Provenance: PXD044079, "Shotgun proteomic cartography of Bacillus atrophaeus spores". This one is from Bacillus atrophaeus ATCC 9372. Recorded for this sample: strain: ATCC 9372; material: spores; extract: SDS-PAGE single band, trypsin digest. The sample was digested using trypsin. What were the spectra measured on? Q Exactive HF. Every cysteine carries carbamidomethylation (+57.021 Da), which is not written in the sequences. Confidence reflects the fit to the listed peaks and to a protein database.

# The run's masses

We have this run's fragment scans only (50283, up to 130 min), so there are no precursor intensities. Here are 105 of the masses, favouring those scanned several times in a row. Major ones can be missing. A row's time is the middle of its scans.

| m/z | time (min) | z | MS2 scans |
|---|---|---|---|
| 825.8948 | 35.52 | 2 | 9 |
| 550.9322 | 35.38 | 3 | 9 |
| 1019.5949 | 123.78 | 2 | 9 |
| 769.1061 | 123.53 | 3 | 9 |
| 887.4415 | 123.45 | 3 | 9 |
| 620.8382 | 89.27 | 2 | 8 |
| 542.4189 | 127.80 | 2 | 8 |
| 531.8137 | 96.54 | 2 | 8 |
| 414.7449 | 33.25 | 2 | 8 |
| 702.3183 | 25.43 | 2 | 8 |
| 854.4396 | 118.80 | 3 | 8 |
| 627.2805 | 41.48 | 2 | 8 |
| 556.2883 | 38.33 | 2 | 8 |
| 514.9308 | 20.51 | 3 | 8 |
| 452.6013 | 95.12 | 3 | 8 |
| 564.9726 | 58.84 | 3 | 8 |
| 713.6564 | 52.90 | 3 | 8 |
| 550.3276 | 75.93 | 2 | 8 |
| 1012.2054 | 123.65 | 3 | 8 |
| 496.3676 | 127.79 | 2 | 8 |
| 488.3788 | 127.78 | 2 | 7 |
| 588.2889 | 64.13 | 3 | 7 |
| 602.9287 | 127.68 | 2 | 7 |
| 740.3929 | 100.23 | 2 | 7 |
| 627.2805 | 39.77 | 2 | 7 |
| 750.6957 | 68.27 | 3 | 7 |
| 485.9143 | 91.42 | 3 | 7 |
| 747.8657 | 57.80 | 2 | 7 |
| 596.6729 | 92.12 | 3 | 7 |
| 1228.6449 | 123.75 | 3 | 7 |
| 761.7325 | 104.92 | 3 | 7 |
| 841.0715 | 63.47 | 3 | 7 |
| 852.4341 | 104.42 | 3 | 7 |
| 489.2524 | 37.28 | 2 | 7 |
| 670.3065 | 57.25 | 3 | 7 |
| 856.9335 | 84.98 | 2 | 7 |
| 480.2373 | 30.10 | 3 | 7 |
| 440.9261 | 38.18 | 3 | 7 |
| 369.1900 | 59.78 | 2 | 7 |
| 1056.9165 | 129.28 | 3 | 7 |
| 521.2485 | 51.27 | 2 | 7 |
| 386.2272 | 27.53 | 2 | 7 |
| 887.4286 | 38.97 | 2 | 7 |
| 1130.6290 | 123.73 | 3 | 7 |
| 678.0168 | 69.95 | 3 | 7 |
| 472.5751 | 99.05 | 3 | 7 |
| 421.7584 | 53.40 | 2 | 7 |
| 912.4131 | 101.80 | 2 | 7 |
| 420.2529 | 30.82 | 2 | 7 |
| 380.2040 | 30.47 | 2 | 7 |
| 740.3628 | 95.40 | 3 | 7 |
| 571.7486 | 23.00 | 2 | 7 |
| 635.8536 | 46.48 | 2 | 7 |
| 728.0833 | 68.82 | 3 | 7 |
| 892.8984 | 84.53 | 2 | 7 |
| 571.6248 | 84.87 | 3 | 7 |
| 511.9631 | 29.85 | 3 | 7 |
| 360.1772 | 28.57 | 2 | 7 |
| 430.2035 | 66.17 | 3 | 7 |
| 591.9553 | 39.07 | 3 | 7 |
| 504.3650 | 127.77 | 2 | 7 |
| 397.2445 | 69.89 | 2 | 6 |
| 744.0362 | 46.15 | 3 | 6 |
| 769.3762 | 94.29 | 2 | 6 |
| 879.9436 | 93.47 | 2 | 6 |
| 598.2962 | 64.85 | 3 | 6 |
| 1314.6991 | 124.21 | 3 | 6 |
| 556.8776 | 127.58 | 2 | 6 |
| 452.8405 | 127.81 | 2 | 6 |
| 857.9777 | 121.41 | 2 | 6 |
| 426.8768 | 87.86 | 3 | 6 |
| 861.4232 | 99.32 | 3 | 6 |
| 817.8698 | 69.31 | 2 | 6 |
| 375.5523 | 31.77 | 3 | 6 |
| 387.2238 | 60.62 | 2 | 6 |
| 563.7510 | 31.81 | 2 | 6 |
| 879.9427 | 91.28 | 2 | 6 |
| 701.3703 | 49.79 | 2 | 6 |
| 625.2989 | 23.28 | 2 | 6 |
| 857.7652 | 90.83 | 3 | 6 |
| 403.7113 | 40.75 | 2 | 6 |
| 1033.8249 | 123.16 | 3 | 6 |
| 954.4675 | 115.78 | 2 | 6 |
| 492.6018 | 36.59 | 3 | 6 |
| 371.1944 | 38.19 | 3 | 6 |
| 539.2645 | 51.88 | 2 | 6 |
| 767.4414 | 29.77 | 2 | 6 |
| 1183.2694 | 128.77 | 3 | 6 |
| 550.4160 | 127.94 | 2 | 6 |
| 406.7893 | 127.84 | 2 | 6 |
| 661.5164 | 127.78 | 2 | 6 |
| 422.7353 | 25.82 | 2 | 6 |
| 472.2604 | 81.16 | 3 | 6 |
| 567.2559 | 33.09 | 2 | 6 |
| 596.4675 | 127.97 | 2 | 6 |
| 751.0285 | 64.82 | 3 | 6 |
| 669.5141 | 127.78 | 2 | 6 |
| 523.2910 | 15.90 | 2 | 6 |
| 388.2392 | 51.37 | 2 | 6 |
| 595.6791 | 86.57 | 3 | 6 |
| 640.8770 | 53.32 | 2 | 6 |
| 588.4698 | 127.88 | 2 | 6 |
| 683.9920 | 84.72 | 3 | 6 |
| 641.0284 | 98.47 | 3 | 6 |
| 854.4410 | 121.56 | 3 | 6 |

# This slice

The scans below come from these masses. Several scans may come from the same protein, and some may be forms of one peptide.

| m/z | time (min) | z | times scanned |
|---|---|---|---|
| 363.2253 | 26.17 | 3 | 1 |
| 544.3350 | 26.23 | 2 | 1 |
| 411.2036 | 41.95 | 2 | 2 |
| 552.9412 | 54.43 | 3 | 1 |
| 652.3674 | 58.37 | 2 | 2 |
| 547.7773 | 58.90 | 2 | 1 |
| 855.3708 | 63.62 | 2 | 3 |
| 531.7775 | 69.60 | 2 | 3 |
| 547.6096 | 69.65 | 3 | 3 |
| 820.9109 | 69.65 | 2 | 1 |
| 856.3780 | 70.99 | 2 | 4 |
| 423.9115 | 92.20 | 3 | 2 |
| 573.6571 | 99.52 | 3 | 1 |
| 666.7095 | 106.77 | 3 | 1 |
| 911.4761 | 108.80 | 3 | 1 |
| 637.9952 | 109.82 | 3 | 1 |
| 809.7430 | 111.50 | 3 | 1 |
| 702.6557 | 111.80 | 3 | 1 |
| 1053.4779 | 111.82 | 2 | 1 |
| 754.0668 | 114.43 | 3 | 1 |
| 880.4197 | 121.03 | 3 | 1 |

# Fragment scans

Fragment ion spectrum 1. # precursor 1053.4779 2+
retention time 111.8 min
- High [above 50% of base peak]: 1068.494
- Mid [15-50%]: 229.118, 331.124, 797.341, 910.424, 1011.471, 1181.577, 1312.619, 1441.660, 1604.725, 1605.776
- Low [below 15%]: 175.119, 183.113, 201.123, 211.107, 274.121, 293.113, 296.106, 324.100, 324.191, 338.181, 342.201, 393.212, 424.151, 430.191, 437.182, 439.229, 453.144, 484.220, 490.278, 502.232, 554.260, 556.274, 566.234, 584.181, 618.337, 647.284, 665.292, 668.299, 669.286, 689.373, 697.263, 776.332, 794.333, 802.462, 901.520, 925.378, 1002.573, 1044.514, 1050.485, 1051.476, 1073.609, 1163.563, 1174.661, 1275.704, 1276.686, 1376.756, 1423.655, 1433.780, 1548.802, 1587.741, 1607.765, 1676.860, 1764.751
What it could be:
- EVLCYEMLGTIENDTYR	99%
From: Spore membrane component (BATR1942_09340, A0ABM5LYI6)
Ion assignments: 175.119 y1+, 338.181 y2+, 439.229 y3+, 554.260 y4+, 668.299 y5+, 797.341 y6+, 910.424 y7+, 1011.471 y8+, 1068.494 y9+, 1181.577 y10+, 1312.619 y11+, 1441.660 y12+, 1604.725 y13+, 1764.751 y14+, 229.118 b2+, 342.201 b3+, 502.232 b4+, 665.292 b5+, 794.333 b6+, 925.378 b7+, 1050.485 y9-H2O+, 1051.476 y9-NH3+, 1163.563 y10-H2O+, 1423.655 y12-H2O+, 211.107 b2-H2O+, 324.191 b3-H2O+, 484.220 b4-H2O+, 647.284 b5-H2O+, 776.332 b6-H2O+, 201.123 a2+, 274.121 internal LC, 293.113 internal YE, 296.106 internal CY-CO, 324.100 internal CY, 331.124 internal NDT, 424.151 internal YEM, 437.182 internal LCY, 453.144 internal CYE, 584.181 internal CYEM

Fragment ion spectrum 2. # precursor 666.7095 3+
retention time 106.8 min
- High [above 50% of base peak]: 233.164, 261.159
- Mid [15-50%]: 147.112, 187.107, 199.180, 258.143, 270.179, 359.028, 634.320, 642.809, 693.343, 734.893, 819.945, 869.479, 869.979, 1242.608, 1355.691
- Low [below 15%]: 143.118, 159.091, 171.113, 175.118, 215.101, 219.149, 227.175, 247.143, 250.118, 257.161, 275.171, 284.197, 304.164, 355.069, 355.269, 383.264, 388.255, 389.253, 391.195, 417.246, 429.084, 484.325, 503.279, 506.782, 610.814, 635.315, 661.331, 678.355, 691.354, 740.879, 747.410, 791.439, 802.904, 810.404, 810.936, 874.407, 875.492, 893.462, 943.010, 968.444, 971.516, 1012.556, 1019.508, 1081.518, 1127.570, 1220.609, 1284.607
What it could be:
- IFVGLIIDDHKIMDLQK	99%
From: Catabolic enzyme (BATR1942_02990, A0ABM5LUX2)
Ion assignments: 147.112 y1+, 275.171 y2+, 388.255 y3+, 503.279 y4+, 634.320 y5+, 747.410 y6+, 875.492 y7+, 1012.556 y8+, 506.782 y8++, 1242.608 y10+, 1355.691 y11+, 678.355 y11++, 734.893 y12++, 791.439 y13++, 819.945 y14++, 869.479 y15++, 943.010 y16++, 261.159 b2+, 417.246 b4+, 257.161 y2-H2O+, 258.143 y2-NH3+, 810.936 y14-H2O++, 233.164 a2+, 389.253 a4+, 143.118 internal GL-CO, 171.113 internal GL, 199.180 internal LI-CO, 219.149 internal FV-CO, 227.175 internal LI, 247.143 internal FV, 270.179 internal VGL, 284.197 internal GLI, 304.164 internal FVG, 383.264 internal VGLI, 869.979 y15++ 13C

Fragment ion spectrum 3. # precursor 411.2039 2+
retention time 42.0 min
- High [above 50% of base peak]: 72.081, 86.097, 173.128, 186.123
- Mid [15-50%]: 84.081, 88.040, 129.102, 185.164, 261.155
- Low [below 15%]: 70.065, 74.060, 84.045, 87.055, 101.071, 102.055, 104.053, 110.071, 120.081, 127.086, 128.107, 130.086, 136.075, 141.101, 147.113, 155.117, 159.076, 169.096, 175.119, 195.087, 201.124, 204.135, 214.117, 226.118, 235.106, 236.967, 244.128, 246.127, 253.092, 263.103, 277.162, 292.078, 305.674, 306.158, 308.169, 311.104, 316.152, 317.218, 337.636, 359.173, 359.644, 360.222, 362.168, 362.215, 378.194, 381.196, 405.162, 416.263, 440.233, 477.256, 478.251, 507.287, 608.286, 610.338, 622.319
What it could be:
- NVMCIGK	99%
From: Catabolic enzyme (BATR1942_02990, A0ABM5LUX2)
Ion assignments: 147.113 y1+, 204.135 y2+, 317.218 y3+, 477.256 y4+, 608.286 y5+, 214.117 b2+, 129.102 y1-H2O+, 130.086 y1-NH3+, 87.055 a1+, 186.123 a2+, 405.162 internal MCI, 72.081 imm V, 84.081 imm K-NH3, 86.097 imm L/I, 104.053 imm M

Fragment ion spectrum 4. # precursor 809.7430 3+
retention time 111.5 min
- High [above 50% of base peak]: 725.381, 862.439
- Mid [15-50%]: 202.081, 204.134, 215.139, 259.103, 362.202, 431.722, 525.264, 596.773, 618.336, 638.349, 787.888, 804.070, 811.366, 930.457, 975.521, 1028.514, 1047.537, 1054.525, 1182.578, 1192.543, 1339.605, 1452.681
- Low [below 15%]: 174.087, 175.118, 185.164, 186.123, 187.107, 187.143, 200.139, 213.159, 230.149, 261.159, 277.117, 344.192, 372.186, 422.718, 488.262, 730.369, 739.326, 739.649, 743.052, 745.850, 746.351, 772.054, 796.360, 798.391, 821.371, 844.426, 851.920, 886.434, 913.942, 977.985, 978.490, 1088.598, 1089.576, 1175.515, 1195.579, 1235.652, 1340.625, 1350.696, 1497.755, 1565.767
What it could be:
- NSGLTKEEAFDFLIHSLYGTGK	99%
From: Pyrroline-5-carboxylate reductase (BATR1942_04140, A0ABN3ZAI9)
Ion assignments: 204.134 y2+, 362.202 y4+, 525.264 y5+, 638.349 y6+, 725.381 y7+, 862.439 y8+, 431.722 y8++, 975.521 y9+, 488.262 y9++, 1088.598 y10+, 1235.652 y11+, 618.336 y11++, 1350.696 y12+, 1497.755 y13+, 913.942 y16++, 977.985 y17++, 1028.514 y18++, 202.081 b2+, 259.103 b3+, 372.186 b4+, 730.369 b7+, 930.457 b9+, 1192.543 b11+, 596.773 b11++, 1339.605 b12+, 1452.681 b13+, 1565.767 b14+, 851.920 b15++, 186.123 y2-H2O+, 187.107 y2-NH3+, 344.192 y4-H2O+, 844.426 y8-H2O+, 422.718 y8-H2O++, 1175.515 b11-NH3+, 886.434 b16-H2O++, 174.087 a2+, 804.070 precursor-NH3+++, 187.143 internal LT-CO, 215.139 internal LT, 230.149 internal TK, 261.159 internal FL, 978.490 y17++ 13C

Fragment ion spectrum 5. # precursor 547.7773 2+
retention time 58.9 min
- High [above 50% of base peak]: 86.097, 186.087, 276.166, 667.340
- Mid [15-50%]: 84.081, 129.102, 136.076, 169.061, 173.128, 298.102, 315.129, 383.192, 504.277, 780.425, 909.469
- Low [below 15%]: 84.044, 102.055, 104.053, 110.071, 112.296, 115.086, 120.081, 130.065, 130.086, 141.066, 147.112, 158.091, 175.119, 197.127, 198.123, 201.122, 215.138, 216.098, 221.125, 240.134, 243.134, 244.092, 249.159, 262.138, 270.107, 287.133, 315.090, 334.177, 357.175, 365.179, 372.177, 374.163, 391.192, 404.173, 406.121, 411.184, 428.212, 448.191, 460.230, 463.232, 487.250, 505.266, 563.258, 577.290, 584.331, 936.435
What it could be:
- ANELYIDTR	99%
From: Pyrroline-5-carboxylate reductase (BATR1942_04140, A0ABN3ZAI9)
Ion assignments: 175.119 y1+, 276.166 y2+, 391.192 y3+, 504.277 y4+, 667.340 y5+, 334.177 y5++, 780.425 y6+, 909.469 y7+, 186.087 b2+, 315.129 b3+, 428.212 b4+, 374.163 y3-NH3+, 487.250 y4-NH3+, 169.061 b2-NH3+, 298.102 b3-NH3+, 411.184 b4-NH3+, 158.091 a2+, 287.133 a3+, 215.138 internal EL-CO, 216.098 internal NE-CO, 243.134 internal EL, 244.092 internal NE, 357.175 internal NEL, 505.266 internal LYID, 84.044 imm E-H2O, 86.097 imm L/I, 102.055 imm E, 136.076 imm Y

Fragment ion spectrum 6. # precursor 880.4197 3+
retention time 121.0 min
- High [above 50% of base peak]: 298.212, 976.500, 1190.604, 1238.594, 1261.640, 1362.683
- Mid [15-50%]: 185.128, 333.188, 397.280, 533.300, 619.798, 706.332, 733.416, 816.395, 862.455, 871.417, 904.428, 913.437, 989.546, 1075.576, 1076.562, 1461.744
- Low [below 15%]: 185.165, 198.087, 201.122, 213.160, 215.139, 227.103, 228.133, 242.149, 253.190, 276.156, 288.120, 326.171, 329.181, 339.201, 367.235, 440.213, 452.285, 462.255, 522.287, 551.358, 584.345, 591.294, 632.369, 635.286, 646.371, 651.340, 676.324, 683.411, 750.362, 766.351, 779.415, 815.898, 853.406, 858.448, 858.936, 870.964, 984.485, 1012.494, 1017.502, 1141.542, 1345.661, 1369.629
What it could be:
- GGITGEGAEVIQSAMPEVFDEVFEK	99%
From: Pyrroline-5-carboxylate reductase (BATR1942_04140, A0ABN3ZAI9)
Ion assignments: 276.156 y2+, 522.287 y4+, 651.340 y5+, 326.171 y5++, 766.351 y6+, 913.437 y7+, 1012.494 y8+, 1141.542 y9+, 1238.594 y10+, 619.798 y10++, 1369.629 y11+, 228.133 b3+, 329.181 b4+, 871.417 b10+, 984.485 b11+, 676.324 y11-H2O++, 853.406 b10-H2O+, 288.120 internal TGE
Likely interfering peptide: ALIVTADVNETVSLSAR (2+), giving 185.128 b2+, 298.212 b3+, 333.188 y3+, 397.280 b4+, 533.300 y5+, 632.369 y6+, 733.416 y7+, 862.455 y8+, 976.500 y9+, 1075.576 y10+, 1190.604 y11+, 1261.640 y12+, 1362.683 y13+, 1461.744 y14+

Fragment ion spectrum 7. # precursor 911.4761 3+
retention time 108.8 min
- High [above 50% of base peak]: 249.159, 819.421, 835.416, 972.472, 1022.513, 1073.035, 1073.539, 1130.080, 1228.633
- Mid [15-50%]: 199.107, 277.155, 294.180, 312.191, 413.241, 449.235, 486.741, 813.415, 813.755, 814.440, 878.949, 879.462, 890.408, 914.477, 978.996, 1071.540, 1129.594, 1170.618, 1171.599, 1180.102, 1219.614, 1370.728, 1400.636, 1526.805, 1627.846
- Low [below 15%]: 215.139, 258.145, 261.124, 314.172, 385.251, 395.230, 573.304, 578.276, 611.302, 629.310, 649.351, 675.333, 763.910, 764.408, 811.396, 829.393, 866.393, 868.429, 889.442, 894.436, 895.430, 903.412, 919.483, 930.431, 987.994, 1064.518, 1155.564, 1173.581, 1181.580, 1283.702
What it could be:
- YIPTLTSEAETGVSLVVHGETVSSQK	90%
From: Pyrroline-5-carboxylate reductase (BATR1942_04140, A0ABN3ZAI9)
Ion assignments: 449.235 y4+, 649.351 y6+, 835.416 y8+, 972.472 y9+, 486.741 y9++, 1071.540 y10+, 1170.618 y11+, 1283.702 y12+, 1370.728 y13+, 1526.805 y15+, 763.910 y15++, 1627.846 y16+, 814.440 y16++, 878.949 y17++, 914.477 y18++, 978.996 y19++, 1022.513 y20++, 1073.035 y21++, 1180.102 y23++, 1228.633 y24++, 819.421 y24+++, 277.155 b2+, 258.145 y2-NH3+, 1064.518 y21-NH3++, 1171.599 y23-NH3++, 1219.614 y24-H2O++, 249.159 a2+, 199.107 internal PT, 215.139 internal TL, 294.180 internal IPT-H2O, 312.191 internal IPT, 413.241 internal PTLT, 629.310 internal PTLTSE, 764.408 y15++ 13C, 1073.539 y21++ 13C

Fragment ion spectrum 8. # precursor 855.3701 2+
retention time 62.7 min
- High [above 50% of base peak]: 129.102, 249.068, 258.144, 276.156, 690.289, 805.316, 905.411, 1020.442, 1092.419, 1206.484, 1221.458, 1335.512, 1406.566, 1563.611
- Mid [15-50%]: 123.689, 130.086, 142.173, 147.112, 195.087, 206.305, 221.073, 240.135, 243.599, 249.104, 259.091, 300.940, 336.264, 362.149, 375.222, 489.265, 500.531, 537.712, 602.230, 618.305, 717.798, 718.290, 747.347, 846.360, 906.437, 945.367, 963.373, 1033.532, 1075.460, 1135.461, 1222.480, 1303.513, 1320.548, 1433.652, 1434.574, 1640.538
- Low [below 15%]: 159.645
What it could be: unknown

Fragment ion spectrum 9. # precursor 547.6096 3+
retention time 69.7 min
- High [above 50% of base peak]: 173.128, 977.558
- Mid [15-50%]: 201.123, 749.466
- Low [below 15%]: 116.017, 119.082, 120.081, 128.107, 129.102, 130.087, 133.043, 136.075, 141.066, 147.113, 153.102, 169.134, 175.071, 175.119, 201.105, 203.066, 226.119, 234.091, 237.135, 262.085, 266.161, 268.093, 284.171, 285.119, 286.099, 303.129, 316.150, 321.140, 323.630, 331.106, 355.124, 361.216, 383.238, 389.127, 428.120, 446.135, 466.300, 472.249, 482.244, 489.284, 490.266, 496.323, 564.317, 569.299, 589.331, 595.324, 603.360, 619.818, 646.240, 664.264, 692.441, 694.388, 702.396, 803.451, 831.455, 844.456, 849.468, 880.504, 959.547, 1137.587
What it could be:
- SLDSTCPMGPVLVHK	99%
From: Catabolic enzyme (BATR1942_02990, A0ABM5LUX2)
Ion assignments: 147.113 y1+, 284.171 y2+, 383.238 y3+, 496.323 y4+, 692.441 y6+, 749.466 y7+, 880.504 y8+, 977.558 y9+, 489.284 y9++, 1137.587 y10+, 569.299 y10++, 619.818 y11++, 201.123 b2+, 316.150 b3+, 664.264 b6+, 129.102 y1-H2O+, 130.087 y1-NH3+, 266.161 y2-H2O+, 173.128 a2+, 175.071 internal DS-CO, 203.066 internal DS, 234.091 internal TC-CO, 237.135 internal VH, 262.085 internal TC, 389.127 internal CPM, 482.244 internal PMGPV, 595.324 internal PMGPVL, 133.043 imm C(cam)

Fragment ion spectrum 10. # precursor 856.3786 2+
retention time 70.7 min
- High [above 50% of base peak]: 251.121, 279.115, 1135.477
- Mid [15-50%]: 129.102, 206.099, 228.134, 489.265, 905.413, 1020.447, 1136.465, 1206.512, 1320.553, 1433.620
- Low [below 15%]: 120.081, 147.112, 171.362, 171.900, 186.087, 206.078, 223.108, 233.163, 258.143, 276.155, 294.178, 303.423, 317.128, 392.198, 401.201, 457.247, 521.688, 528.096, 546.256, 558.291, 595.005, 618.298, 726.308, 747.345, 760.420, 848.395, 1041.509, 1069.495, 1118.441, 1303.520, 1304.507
What it could be:
- MFINADDGTEENVEK	99%
From: Spore membrane component (BATR1942_09340, A0ABM5LYI6)
Ion assignments: 147.112 y1+, 276.155 y2+, 489.265 y4+, 618.298 y5+, 747.345 y6+, 848.395 y7+, 905.413 y8+, 1020.447 y9+, 1135.477 y10+, 1206.512 y11+, 1320.553 y12+, 1433.620 y13+, 279.115 b2+, 392.198 b3+, 129.102 y1-H2O+, 258.143 y2-H2O+, 1118.441 y10-NH3+, 1303.520 y12-NH3+, 251.121 a2+, 186.087 internal NA, 228.134 internal IN, 120.081 imm F

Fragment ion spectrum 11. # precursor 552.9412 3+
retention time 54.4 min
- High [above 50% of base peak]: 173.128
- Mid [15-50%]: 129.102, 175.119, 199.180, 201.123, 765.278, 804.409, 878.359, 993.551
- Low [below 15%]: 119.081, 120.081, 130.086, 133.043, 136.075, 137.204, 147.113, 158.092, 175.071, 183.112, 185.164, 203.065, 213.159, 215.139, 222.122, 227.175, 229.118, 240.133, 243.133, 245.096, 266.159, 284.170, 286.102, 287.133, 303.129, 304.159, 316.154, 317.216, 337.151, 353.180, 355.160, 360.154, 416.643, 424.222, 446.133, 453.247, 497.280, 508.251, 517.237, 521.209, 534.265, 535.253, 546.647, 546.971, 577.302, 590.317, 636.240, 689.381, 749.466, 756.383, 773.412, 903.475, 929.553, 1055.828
Against scan 9, the neutral mass is about 15.99 Da heavier. Shared peaks include scan 9's b2+, b3+, y1+, y2+ and y7+. Shifted by that mass, divided by the ion's charge: scan 9's y9+ to 993.551, y9++ to 497.280, y10++ to 577.302.
What it could be:
- SLDSTCPM(ox)GPVLVHK	99%
From: Catabolic enzyme (BATR1942_02990, A0ABM5LUX2)
Ion assignments: 147.113 y1+, 284.170 y2+, 749.466 y7+, 993.551 y9+, 497.280 y9++, 577.302 y10++, 201.123 b2+, 316.154 b3+, 129.102 y1-H2O+, 130.086 y1-NH3+, 266.159 y2-H2O+, 929.553 y9-CH4SO+, 183.112 b2-H2O+, 173.128 a2+, 133.043 imm C(cam)
Likely interfering peptide: SDVDVSADGLK (2+), giving 203.065 b2+, 317.216 y3+, 590.317 y6+, 689.381 y7+, 804.409 y8+, 903.475 y9+

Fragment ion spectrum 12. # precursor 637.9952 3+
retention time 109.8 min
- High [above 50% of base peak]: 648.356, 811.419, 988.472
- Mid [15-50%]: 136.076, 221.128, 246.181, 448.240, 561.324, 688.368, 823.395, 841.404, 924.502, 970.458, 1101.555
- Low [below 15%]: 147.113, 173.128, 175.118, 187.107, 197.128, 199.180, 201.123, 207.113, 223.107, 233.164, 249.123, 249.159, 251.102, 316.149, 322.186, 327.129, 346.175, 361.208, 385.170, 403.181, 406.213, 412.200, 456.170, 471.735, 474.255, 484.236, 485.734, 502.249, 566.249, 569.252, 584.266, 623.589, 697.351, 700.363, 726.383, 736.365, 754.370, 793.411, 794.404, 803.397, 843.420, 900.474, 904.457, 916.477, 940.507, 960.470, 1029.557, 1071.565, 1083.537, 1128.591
What it could be:
- KPNDELGSFIYSLSDVK	99%
From: Catabolic enzyme (BATR1942_02990, A0ABM5LUX2)
Ion assignments: 147.113 y1+, 246.181 y2+, 361.208 y3+, 448.240 y4+, 561.324 y5+, 648.356 y6+, 811.419 y7+, 406.213 y7++, 924.502 y8+, 1071.565 y9+, 584.266 b5+, 697.351 b6+, 754.370 b7+, 841.404 b8+, 988.472 b9+, 1101.555 b10+, 793.411 y7-H2O+, 322.186 b3-H2O+, 736.365 b7-H2O+, 823.395 b8-H2O+, 412.200 b8-H2O++, 970.458 b9-H2O+, 485.734 b9-H2O++, 1083.537 b10-H2O+, 960.470 a9+, 173.128 internal SL-CO, 201.123 internal SL, 223.107 internal YS-CO, 251.102 internal YS, 316.149 internal LSD, 327.129 internal PND, 403.181 internal SLSD, 456.170 internal PNDE, 569.252 internal PNDEL, 136.076 imm Y

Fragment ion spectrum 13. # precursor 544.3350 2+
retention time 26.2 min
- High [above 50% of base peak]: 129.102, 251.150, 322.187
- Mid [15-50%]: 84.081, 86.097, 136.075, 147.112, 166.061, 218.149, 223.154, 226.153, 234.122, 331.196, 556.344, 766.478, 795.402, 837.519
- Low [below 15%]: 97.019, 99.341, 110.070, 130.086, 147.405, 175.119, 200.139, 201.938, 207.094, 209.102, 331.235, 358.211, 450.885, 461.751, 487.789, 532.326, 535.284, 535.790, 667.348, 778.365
What it could be:
- LHAPIPKPSK	99%
From: Catabolic enzyme (BATR1942_02990, A0ABM5LUX2)
Ion assignments: 147.112 y1+, 331.196 y3+, 556.344 y5+, 766.478 y7+, 837.519 y8+, 487.789 y9++, 251.150 b2+, 322.187 b3+, 532.326 b5+, 129.102 y1-H2O+, 130.086 y1-NH3+, 223.154 a2+, 209.102 internal HA, 226.153 internal PK, 84.081 imm K-NH3, 86.097 imm L/I, 110.070 imm H

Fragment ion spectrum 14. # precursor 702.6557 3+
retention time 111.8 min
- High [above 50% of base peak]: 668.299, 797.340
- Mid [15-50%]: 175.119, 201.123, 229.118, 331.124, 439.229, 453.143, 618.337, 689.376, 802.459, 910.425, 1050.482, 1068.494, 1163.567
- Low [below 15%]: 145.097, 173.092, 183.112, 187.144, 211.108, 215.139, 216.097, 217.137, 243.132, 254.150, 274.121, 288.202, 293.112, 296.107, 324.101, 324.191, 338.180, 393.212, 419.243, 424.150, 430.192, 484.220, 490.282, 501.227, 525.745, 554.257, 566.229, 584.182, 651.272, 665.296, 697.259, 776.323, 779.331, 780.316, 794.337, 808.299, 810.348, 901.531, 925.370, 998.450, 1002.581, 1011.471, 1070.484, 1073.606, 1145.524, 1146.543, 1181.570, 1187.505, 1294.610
The same neutral mass as scan 1, in a different charge state and at about the same time. Shared peaks include scan 1's y3+, y4+, y5+, y6+, y7+, y8+, y9+ and y10+.
What it could be:
- EVLCYEMLGTIENDTYR	99%
From: Spore membrane component (BATR1942_09340, A0ABM5LYI6)
Ion assignments: 175.119 y1+, 338.180 y2+, 439.229 y3+, 554.257 y4+, 668.299 y5+, 797.340 y6+, 910.425 y7+, 1011.471 y8+, 1068.494 y9+, 1181.570 y10+, 229.118 b2+, 665.296 b5+, 794.337 b6+, 925.370 b7+, 651.272 y5-NH3+, 779.331 y6-H2O+, 780.316 y6-NH3+, 1050.482 y9-H2O+, 525.745 y9-H2O++, 1163.567 y10-H2O+, 1294.610 y11-H2O+, 211.108 b2-H2O+, 324.191 b3-H2O+, 484.220 b4-H2O+, 776.323 b6-H2O+, 201.123 a2+, 187.144 internal TI-CO, 215.139 internal TI, 243.132 internal IE, 274.121 internal LC, 293.112 internal YE, 296.107 internal CY-CO, 324.101 internal CY, 424.150 internal YEM, 453.143 internal CYE, 566.229 internal LCYE, 584.182 internal CYEM
Likely interfering peptide: TNDVAGDGTTTATVLAQAMIR (3+), giving 216.097 b2+, 288.202 y2+, 331.124 b3+, 419.243 y3+, 430.192 b4+, 490.282 y4+, 501.227 b5+, 618.337 y5+, 689.376 y6+, 802.459 y7+, 901.531 y8+, 1002.581 y9+, 1073.606 y10+

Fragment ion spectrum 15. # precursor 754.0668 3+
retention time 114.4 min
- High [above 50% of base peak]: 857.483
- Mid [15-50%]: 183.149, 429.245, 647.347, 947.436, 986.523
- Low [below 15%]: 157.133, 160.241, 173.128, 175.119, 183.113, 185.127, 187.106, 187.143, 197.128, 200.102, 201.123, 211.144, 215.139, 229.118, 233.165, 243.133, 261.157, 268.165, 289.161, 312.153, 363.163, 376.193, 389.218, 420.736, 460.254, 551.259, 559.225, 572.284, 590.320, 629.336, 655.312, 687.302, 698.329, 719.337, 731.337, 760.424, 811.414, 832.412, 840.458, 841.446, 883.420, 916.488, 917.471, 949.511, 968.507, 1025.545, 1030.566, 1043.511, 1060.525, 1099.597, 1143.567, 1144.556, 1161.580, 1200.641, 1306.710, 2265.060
What it could be:
- FLQAGDSIDITIEPIGTLSNR	99%
From: Catabolic enzyme (BATR1942_02990, A0ABM5LUX2)
Ion assignments: 175.119 y1+, 289.161 y2+, 376.193 y3+, 590.320 y5+, 647.347 y6+, 760.424 y7+, 857.483 y8+, 429.245 y8++, 986.523 y9+, 1099.597 y10+, 1200.641 y11+, 261.157 b2+, 389.218 b3+, 460.254 b4+, 719.337 b7+, 832.412 b8+, 947.436 b9+, 1060.525 b10+, 1161.580 b11+, 629.336 y6-H2O+, 840.458 y8-NH3+, 420.736 y8-NH3++, 968.507 y9-H2O+, 1043.511 b10-NH3+, 1143.567 b11-H2O+, 1144.556 b11-NH3+, 233.165 a2+, 173.128 internal SI-CO, 183.113 internal SI-H2O, 183.149 internal PI-CO, 187.143 internal IT-CO, 197.128 internal IT-H2O, 200.102 internal QA, 201.123 internal SI, 211.144 internal PI, 215.139 internal IT, 229.118 internal ID, 243.133 internal IE, 268.165 internal PIG

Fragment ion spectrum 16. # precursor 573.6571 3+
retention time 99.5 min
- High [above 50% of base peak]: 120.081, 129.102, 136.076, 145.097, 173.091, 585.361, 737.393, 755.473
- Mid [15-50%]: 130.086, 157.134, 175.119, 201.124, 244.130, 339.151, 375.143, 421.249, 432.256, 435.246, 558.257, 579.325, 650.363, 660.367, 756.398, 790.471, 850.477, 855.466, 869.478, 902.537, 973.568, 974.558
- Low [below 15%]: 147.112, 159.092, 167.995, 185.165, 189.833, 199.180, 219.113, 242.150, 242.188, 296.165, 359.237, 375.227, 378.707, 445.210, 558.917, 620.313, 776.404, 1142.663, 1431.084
What it could be:
- KRDLNELLSAFSAVR	99%
From: Pyrroline-5-carboxylate reductase (BATR1942_04140, A0ABN3ZAI9)
Ion assignments: 175.119 y1+, 432.256 y4+, 579.325 y5+, 650.363 y6+, 737.393 y7+, 850.477 y8+, 660.367 y12++, 756.398 b6+, 378.707 b6++, 869.478 b7+, 435.246 b7++, 120.081 imm F

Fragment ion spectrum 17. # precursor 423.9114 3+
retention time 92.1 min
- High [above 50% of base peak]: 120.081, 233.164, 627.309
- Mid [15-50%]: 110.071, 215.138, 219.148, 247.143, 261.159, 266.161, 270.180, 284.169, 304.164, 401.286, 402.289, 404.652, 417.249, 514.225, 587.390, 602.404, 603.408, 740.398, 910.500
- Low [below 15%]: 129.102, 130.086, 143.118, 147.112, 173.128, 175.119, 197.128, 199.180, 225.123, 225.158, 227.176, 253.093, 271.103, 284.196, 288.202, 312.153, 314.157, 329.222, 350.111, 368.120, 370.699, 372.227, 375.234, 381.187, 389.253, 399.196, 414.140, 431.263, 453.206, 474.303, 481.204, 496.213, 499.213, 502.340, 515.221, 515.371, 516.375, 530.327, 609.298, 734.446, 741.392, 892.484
Against scan 2, the neutral mass is about 728.39 Da lighter. The peaks in common include that scan's b2+, b4+ and y1+. Moved by the same mass, divided by the ion's charge: scan 2's y8+ to 284.169 (y2+ here), y10+ to 514.225 (y4+ here), y11+ to 627.309 (y5+ here), y11++ to 314.157 (y5++ here), y12++ to 370.699 (y6++ here).
What it could be:
- IFVGLIIDDHK	99%
From: Catabolic enzyme (BATR1942_02990, A0ABM5LUX2)
Ion assignments: 147.112 y1+, 284.169 y2+, 399.196 y3+, 514.225 y4+, 627.309 y5+, 314.157 y5++, 740.398 y6+, 370.699 y6++, 910.500 y8+, 261.159 b2+, 417.249 b4+, 530.327 b5+, 129.102 y1-H2O+, 130.086 y1-NH3+, 266.161 y2-H2O+, 381.187 y3-H2O+, 496.213 y4-H2O+, 609.298 y5-H2O+, 892.484 y8-H2O+, 233.164 a2+, 389.253 a4+, 502.340 a5+, 199.180 internal LI-CO, 219.148 internal FV-CO, 227.176 internal LI, 247.143 internal FV, 253.093 internal DH, 270.180 internal VGL, 284.196 internal GLI, 304.164 internal FVG, 368.120 internal DDH, 481.204 internal IDDH, 110.071 imm H, 120.081 imm F

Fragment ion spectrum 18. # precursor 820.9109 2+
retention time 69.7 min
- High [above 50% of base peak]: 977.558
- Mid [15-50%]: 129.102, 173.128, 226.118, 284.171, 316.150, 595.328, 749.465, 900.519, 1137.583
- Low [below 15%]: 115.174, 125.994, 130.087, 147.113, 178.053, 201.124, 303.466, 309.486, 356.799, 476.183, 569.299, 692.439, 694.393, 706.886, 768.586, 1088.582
The same neutral mass as scan 9, at another charge and at about the same time. Recurring here: that scan's b3+, y1+, y2+, y6+, y7+, y9+, y10+ and y10++.
What it could be:
- SLDSTCPMGPVLVHK	99%
From: Catabolic enzyme (BATR1942_02990, A0ABM5LUX2)
Ion assignments: 147.113 y1+, 284.171 y2+, 692.439 y6+, 749.465 y7+, 977.558 y9+, 1137.583 y10+, 569.299 y10++, 201.124 b2+, 316.150 b3+, 129.102 y1-H2O+, 130.087 y1-NH3+, 173.128 a2+, 595.328 internal PMGPVL

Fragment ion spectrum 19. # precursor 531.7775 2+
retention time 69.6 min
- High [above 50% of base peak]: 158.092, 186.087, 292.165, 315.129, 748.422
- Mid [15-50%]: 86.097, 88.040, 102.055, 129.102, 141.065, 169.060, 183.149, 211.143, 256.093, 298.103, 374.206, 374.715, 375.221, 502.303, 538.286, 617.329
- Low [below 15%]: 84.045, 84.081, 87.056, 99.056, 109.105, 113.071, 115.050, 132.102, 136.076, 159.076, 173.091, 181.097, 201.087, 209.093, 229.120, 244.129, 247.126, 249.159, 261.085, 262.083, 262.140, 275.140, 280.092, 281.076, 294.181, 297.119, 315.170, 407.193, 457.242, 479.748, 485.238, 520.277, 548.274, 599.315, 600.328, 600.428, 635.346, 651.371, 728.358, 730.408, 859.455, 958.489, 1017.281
What it could be:
- NAEPIYKDL	99%
From: Spore membrane component (BATR1942_09340, A0ABM5LYI6)
Ion assignments: 132.102 y1+, 247.126 y2+, 375.221 y3+, 538.286 y4+, 651.371 y5+, 748.422 y6+, 374.715 y6++, 186.087 b2+, 315.129 b3+, 229.120 y2-H2O+, 520.277 y4-H2O+, 730.408 y6-H2O+, 859.455 y7-H2O+, 169.060 b2-NH3+, 297.119 b3-H2O+, 298.103 b3-NH3+, 87.056 a1+, 158.092 a2+, 173.091 internal AE-CO, 183.149 internal PI-CO, 201.087 internal AE, 211.143 internal PI, 244.129 internal KD, 292.165 internal YK, 374.206 internal PIY, 407.193 internal YKD, 502.303 internal PIYK, 617.329 internal PIYKD, 84.045 imm E-H2O, 84.081 imm K-NH3, 86.097 imm L/I, 88.040 imm D, 102.055 imm E, 136.076 imm Y

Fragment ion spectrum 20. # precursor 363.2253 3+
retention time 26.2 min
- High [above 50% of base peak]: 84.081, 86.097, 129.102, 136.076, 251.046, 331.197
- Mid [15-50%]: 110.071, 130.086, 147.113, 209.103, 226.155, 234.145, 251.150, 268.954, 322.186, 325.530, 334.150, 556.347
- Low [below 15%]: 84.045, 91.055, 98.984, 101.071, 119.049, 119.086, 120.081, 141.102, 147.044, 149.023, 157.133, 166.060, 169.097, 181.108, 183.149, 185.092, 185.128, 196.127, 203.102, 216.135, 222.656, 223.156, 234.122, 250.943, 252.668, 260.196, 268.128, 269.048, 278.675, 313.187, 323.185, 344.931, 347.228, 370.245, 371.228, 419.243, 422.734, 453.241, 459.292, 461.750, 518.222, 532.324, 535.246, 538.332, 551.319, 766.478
Same neutral mass as scan 13, in a different charge state and at about the same time. Shared peaks include that scan's b2+, b3+, b5+, y1+, y3+, y5+ and y7+.
What it could be:
- LHAPIPKPSK	99%
From: Catabolic enzyme (BATR1942_02990, A0ABM5LUX2)
Ion assignments: 147.113 y1+, 234.145 y2+, 331.197 y3+, 459.292 y4+, 556.347 y5+, 278.675 y5++, 766.478 y7+, 325.530 y9+++, 251.150 b2+, 322.186 b3+, 419.243 b4+, 532.324 b5+, 129.102 y1-H2O+, 130.086 y1-NH3+, 216.135 y2-H2O+, 313.187 y3-H2O+, 538.332 y5-H2O+, 223.156 a2+, 84.081 imm K-NH3, 86.097 imm L/I, 110.071 imm H

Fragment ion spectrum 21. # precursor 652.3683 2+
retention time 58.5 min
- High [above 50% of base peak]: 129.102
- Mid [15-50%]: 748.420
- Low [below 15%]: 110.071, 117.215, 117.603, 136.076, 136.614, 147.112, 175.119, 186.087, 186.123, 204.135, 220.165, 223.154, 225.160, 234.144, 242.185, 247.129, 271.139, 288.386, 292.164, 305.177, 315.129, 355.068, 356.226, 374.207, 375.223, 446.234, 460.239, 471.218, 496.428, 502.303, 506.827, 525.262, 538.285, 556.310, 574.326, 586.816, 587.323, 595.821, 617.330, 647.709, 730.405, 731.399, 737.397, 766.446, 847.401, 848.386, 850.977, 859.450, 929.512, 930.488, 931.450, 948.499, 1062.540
Relative to scan 19, the neutral mass is about 241.18 Da heavier. Shared peaks include that scan's y2+, y3+, y4+ and y6+. Shifted by that mass: scan 19's b3+ to 556.310 (b5+ here).
What it could be:
- LKNAEPIYKDL	99%
From: Spore membrane component (BATR1942_09340, A0ABM5LYI6)
Ion assignments: 247.129 y2+, 375.223 y3+, 538.285 y4+, 748.420 y6+, 948.499 y8+, 1062.540 y9+, 595.821 y10++, 242.185 b2+, 356.226 b3+, 556.310 b5+, 766.446 b7+, 929.512 b8+, 586.816 b10++, 730.405 y6-H2O+, 731.399 y6-NH3+, 859.450 y7-H2O+, 930.488 y8-H2O+, 225.160 b2-NH3+, 315.129 internal NAE, 374.207 internal PIY, 502.303 internal PIYK, 617.330 internal PIYKD, 136.076 imm Y, 587.323 b10++ 13C

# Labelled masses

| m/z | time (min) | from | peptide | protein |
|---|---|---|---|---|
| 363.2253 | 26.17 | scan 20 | LHAPIPKPSK | Catabolic enzyme (A0ABM5LUX2) |
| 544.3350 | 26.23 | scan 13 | LHAPIPKPSK | Catabolic enzyme (A0ABM5LUX2) |
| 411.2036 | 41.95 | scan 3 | NVMCIGK | Catabolic enzyme (A0ABM5LUX2) |
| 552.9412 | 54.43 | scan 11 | SLDSTCPM(ox)GPVLVHK | Catabolic enzyme (A0ABM5LUX2) |
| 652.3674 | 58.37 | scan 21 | LKNAEPIYKDL | Spore membrane component (A0ABM5LYI6) |
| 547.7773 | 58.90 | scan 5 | ANELYIDTR | Pyrroline-5-carboxylate reductase (A0ABN3ZAI9) |
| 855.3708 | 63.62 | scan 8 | no label | - |
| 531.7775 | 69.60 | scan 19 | NAEPIYKDL | Spore membrane component (A0ABM5LYI6) |
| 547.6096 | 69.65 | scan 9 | SLDSTCPMGPVLVHK | Catabolic enzyme (A0ABM5LUX2) |
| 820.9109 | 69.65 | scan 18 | SLDSTCPMGPVLVHK | Catabolic enzyme (A0ABM5LUX2) |
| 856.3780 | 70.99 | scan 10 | MFINADDGTEENVEK | Spore membrane component (A0ABM5LYI6) |
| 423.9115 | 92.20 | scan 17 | IFVGLIIDDHK | Catabolic enzyme (A0ABM5LUX2) |
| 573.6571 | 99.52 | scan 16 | KRDLNELLSAFSAVR | Pyrroline-5-carboxylate reductase (A0ABN3ZAI9) |
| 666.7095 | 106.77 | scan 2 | IFVGLIIDDHKIMDLQK | Catabolic enzyme (A0ABM5LUX2) |
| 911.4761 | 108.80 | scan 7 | YIPTLTSEAETGVSLVVHGETVSSQK | Pyrroline-5-carboxylate reductase (A0ABN3ZAI9) |
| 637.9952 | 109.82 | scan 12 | KPNDELGSFIYSLSDVK | Catabolic enzyme (A0ABM5LUX2) |
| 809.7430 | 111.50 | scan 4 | NSGLTKEEAFDFLIHSLYGTGK | Pyrroline-5-carboxylate reductase (A0ABN3ZAI9) |
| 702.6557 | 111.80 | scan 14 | EVLCYEMLGTIENDTYR | Spore membrane component (A0ABM5LYI6) |
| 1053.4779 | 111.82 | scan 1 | EVLCYEMLGTIENDTYR | Spore membrane component (A0ABM5LYI6) |
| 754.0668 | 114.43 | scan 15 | FLQAGDSIDITIEPIGTLSNR | Catabolic enzyme (A0ABM5LUX2) |
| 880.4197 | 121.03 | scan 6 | GGITGEGAEVIQSAMPEVFDEVFEK | Pyrroline-5-carboxylate reductase (A0ABN3ZAI9) |

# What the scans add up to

- Scans 1, 10, 14, 19 and 21: 4 peptides of Spore membrane component (BATR1942_09340, A0ABM5LYI6). These scans cover residues 407-449 of its 449 residues.
- Scans 2, 3, 9, 11, 12, 13, 15, 17, 18 and 20: 7 peptides of Catabolic enzyme (BATR1942_02990, A0ABM5LUX2). These scans cover residues 12-28, 66-99, 197-211 and 279-299 of its 301 residues.
- Scans 4, 5, 6, 7 and 16: 5 peptides of Pyrroline-5-carboxylate reductase (BATR1942_04140, A0ABN3ZAI9). These scans cover residues 28-36, 116-156, 191-212 and 232-256 of its 272 residues.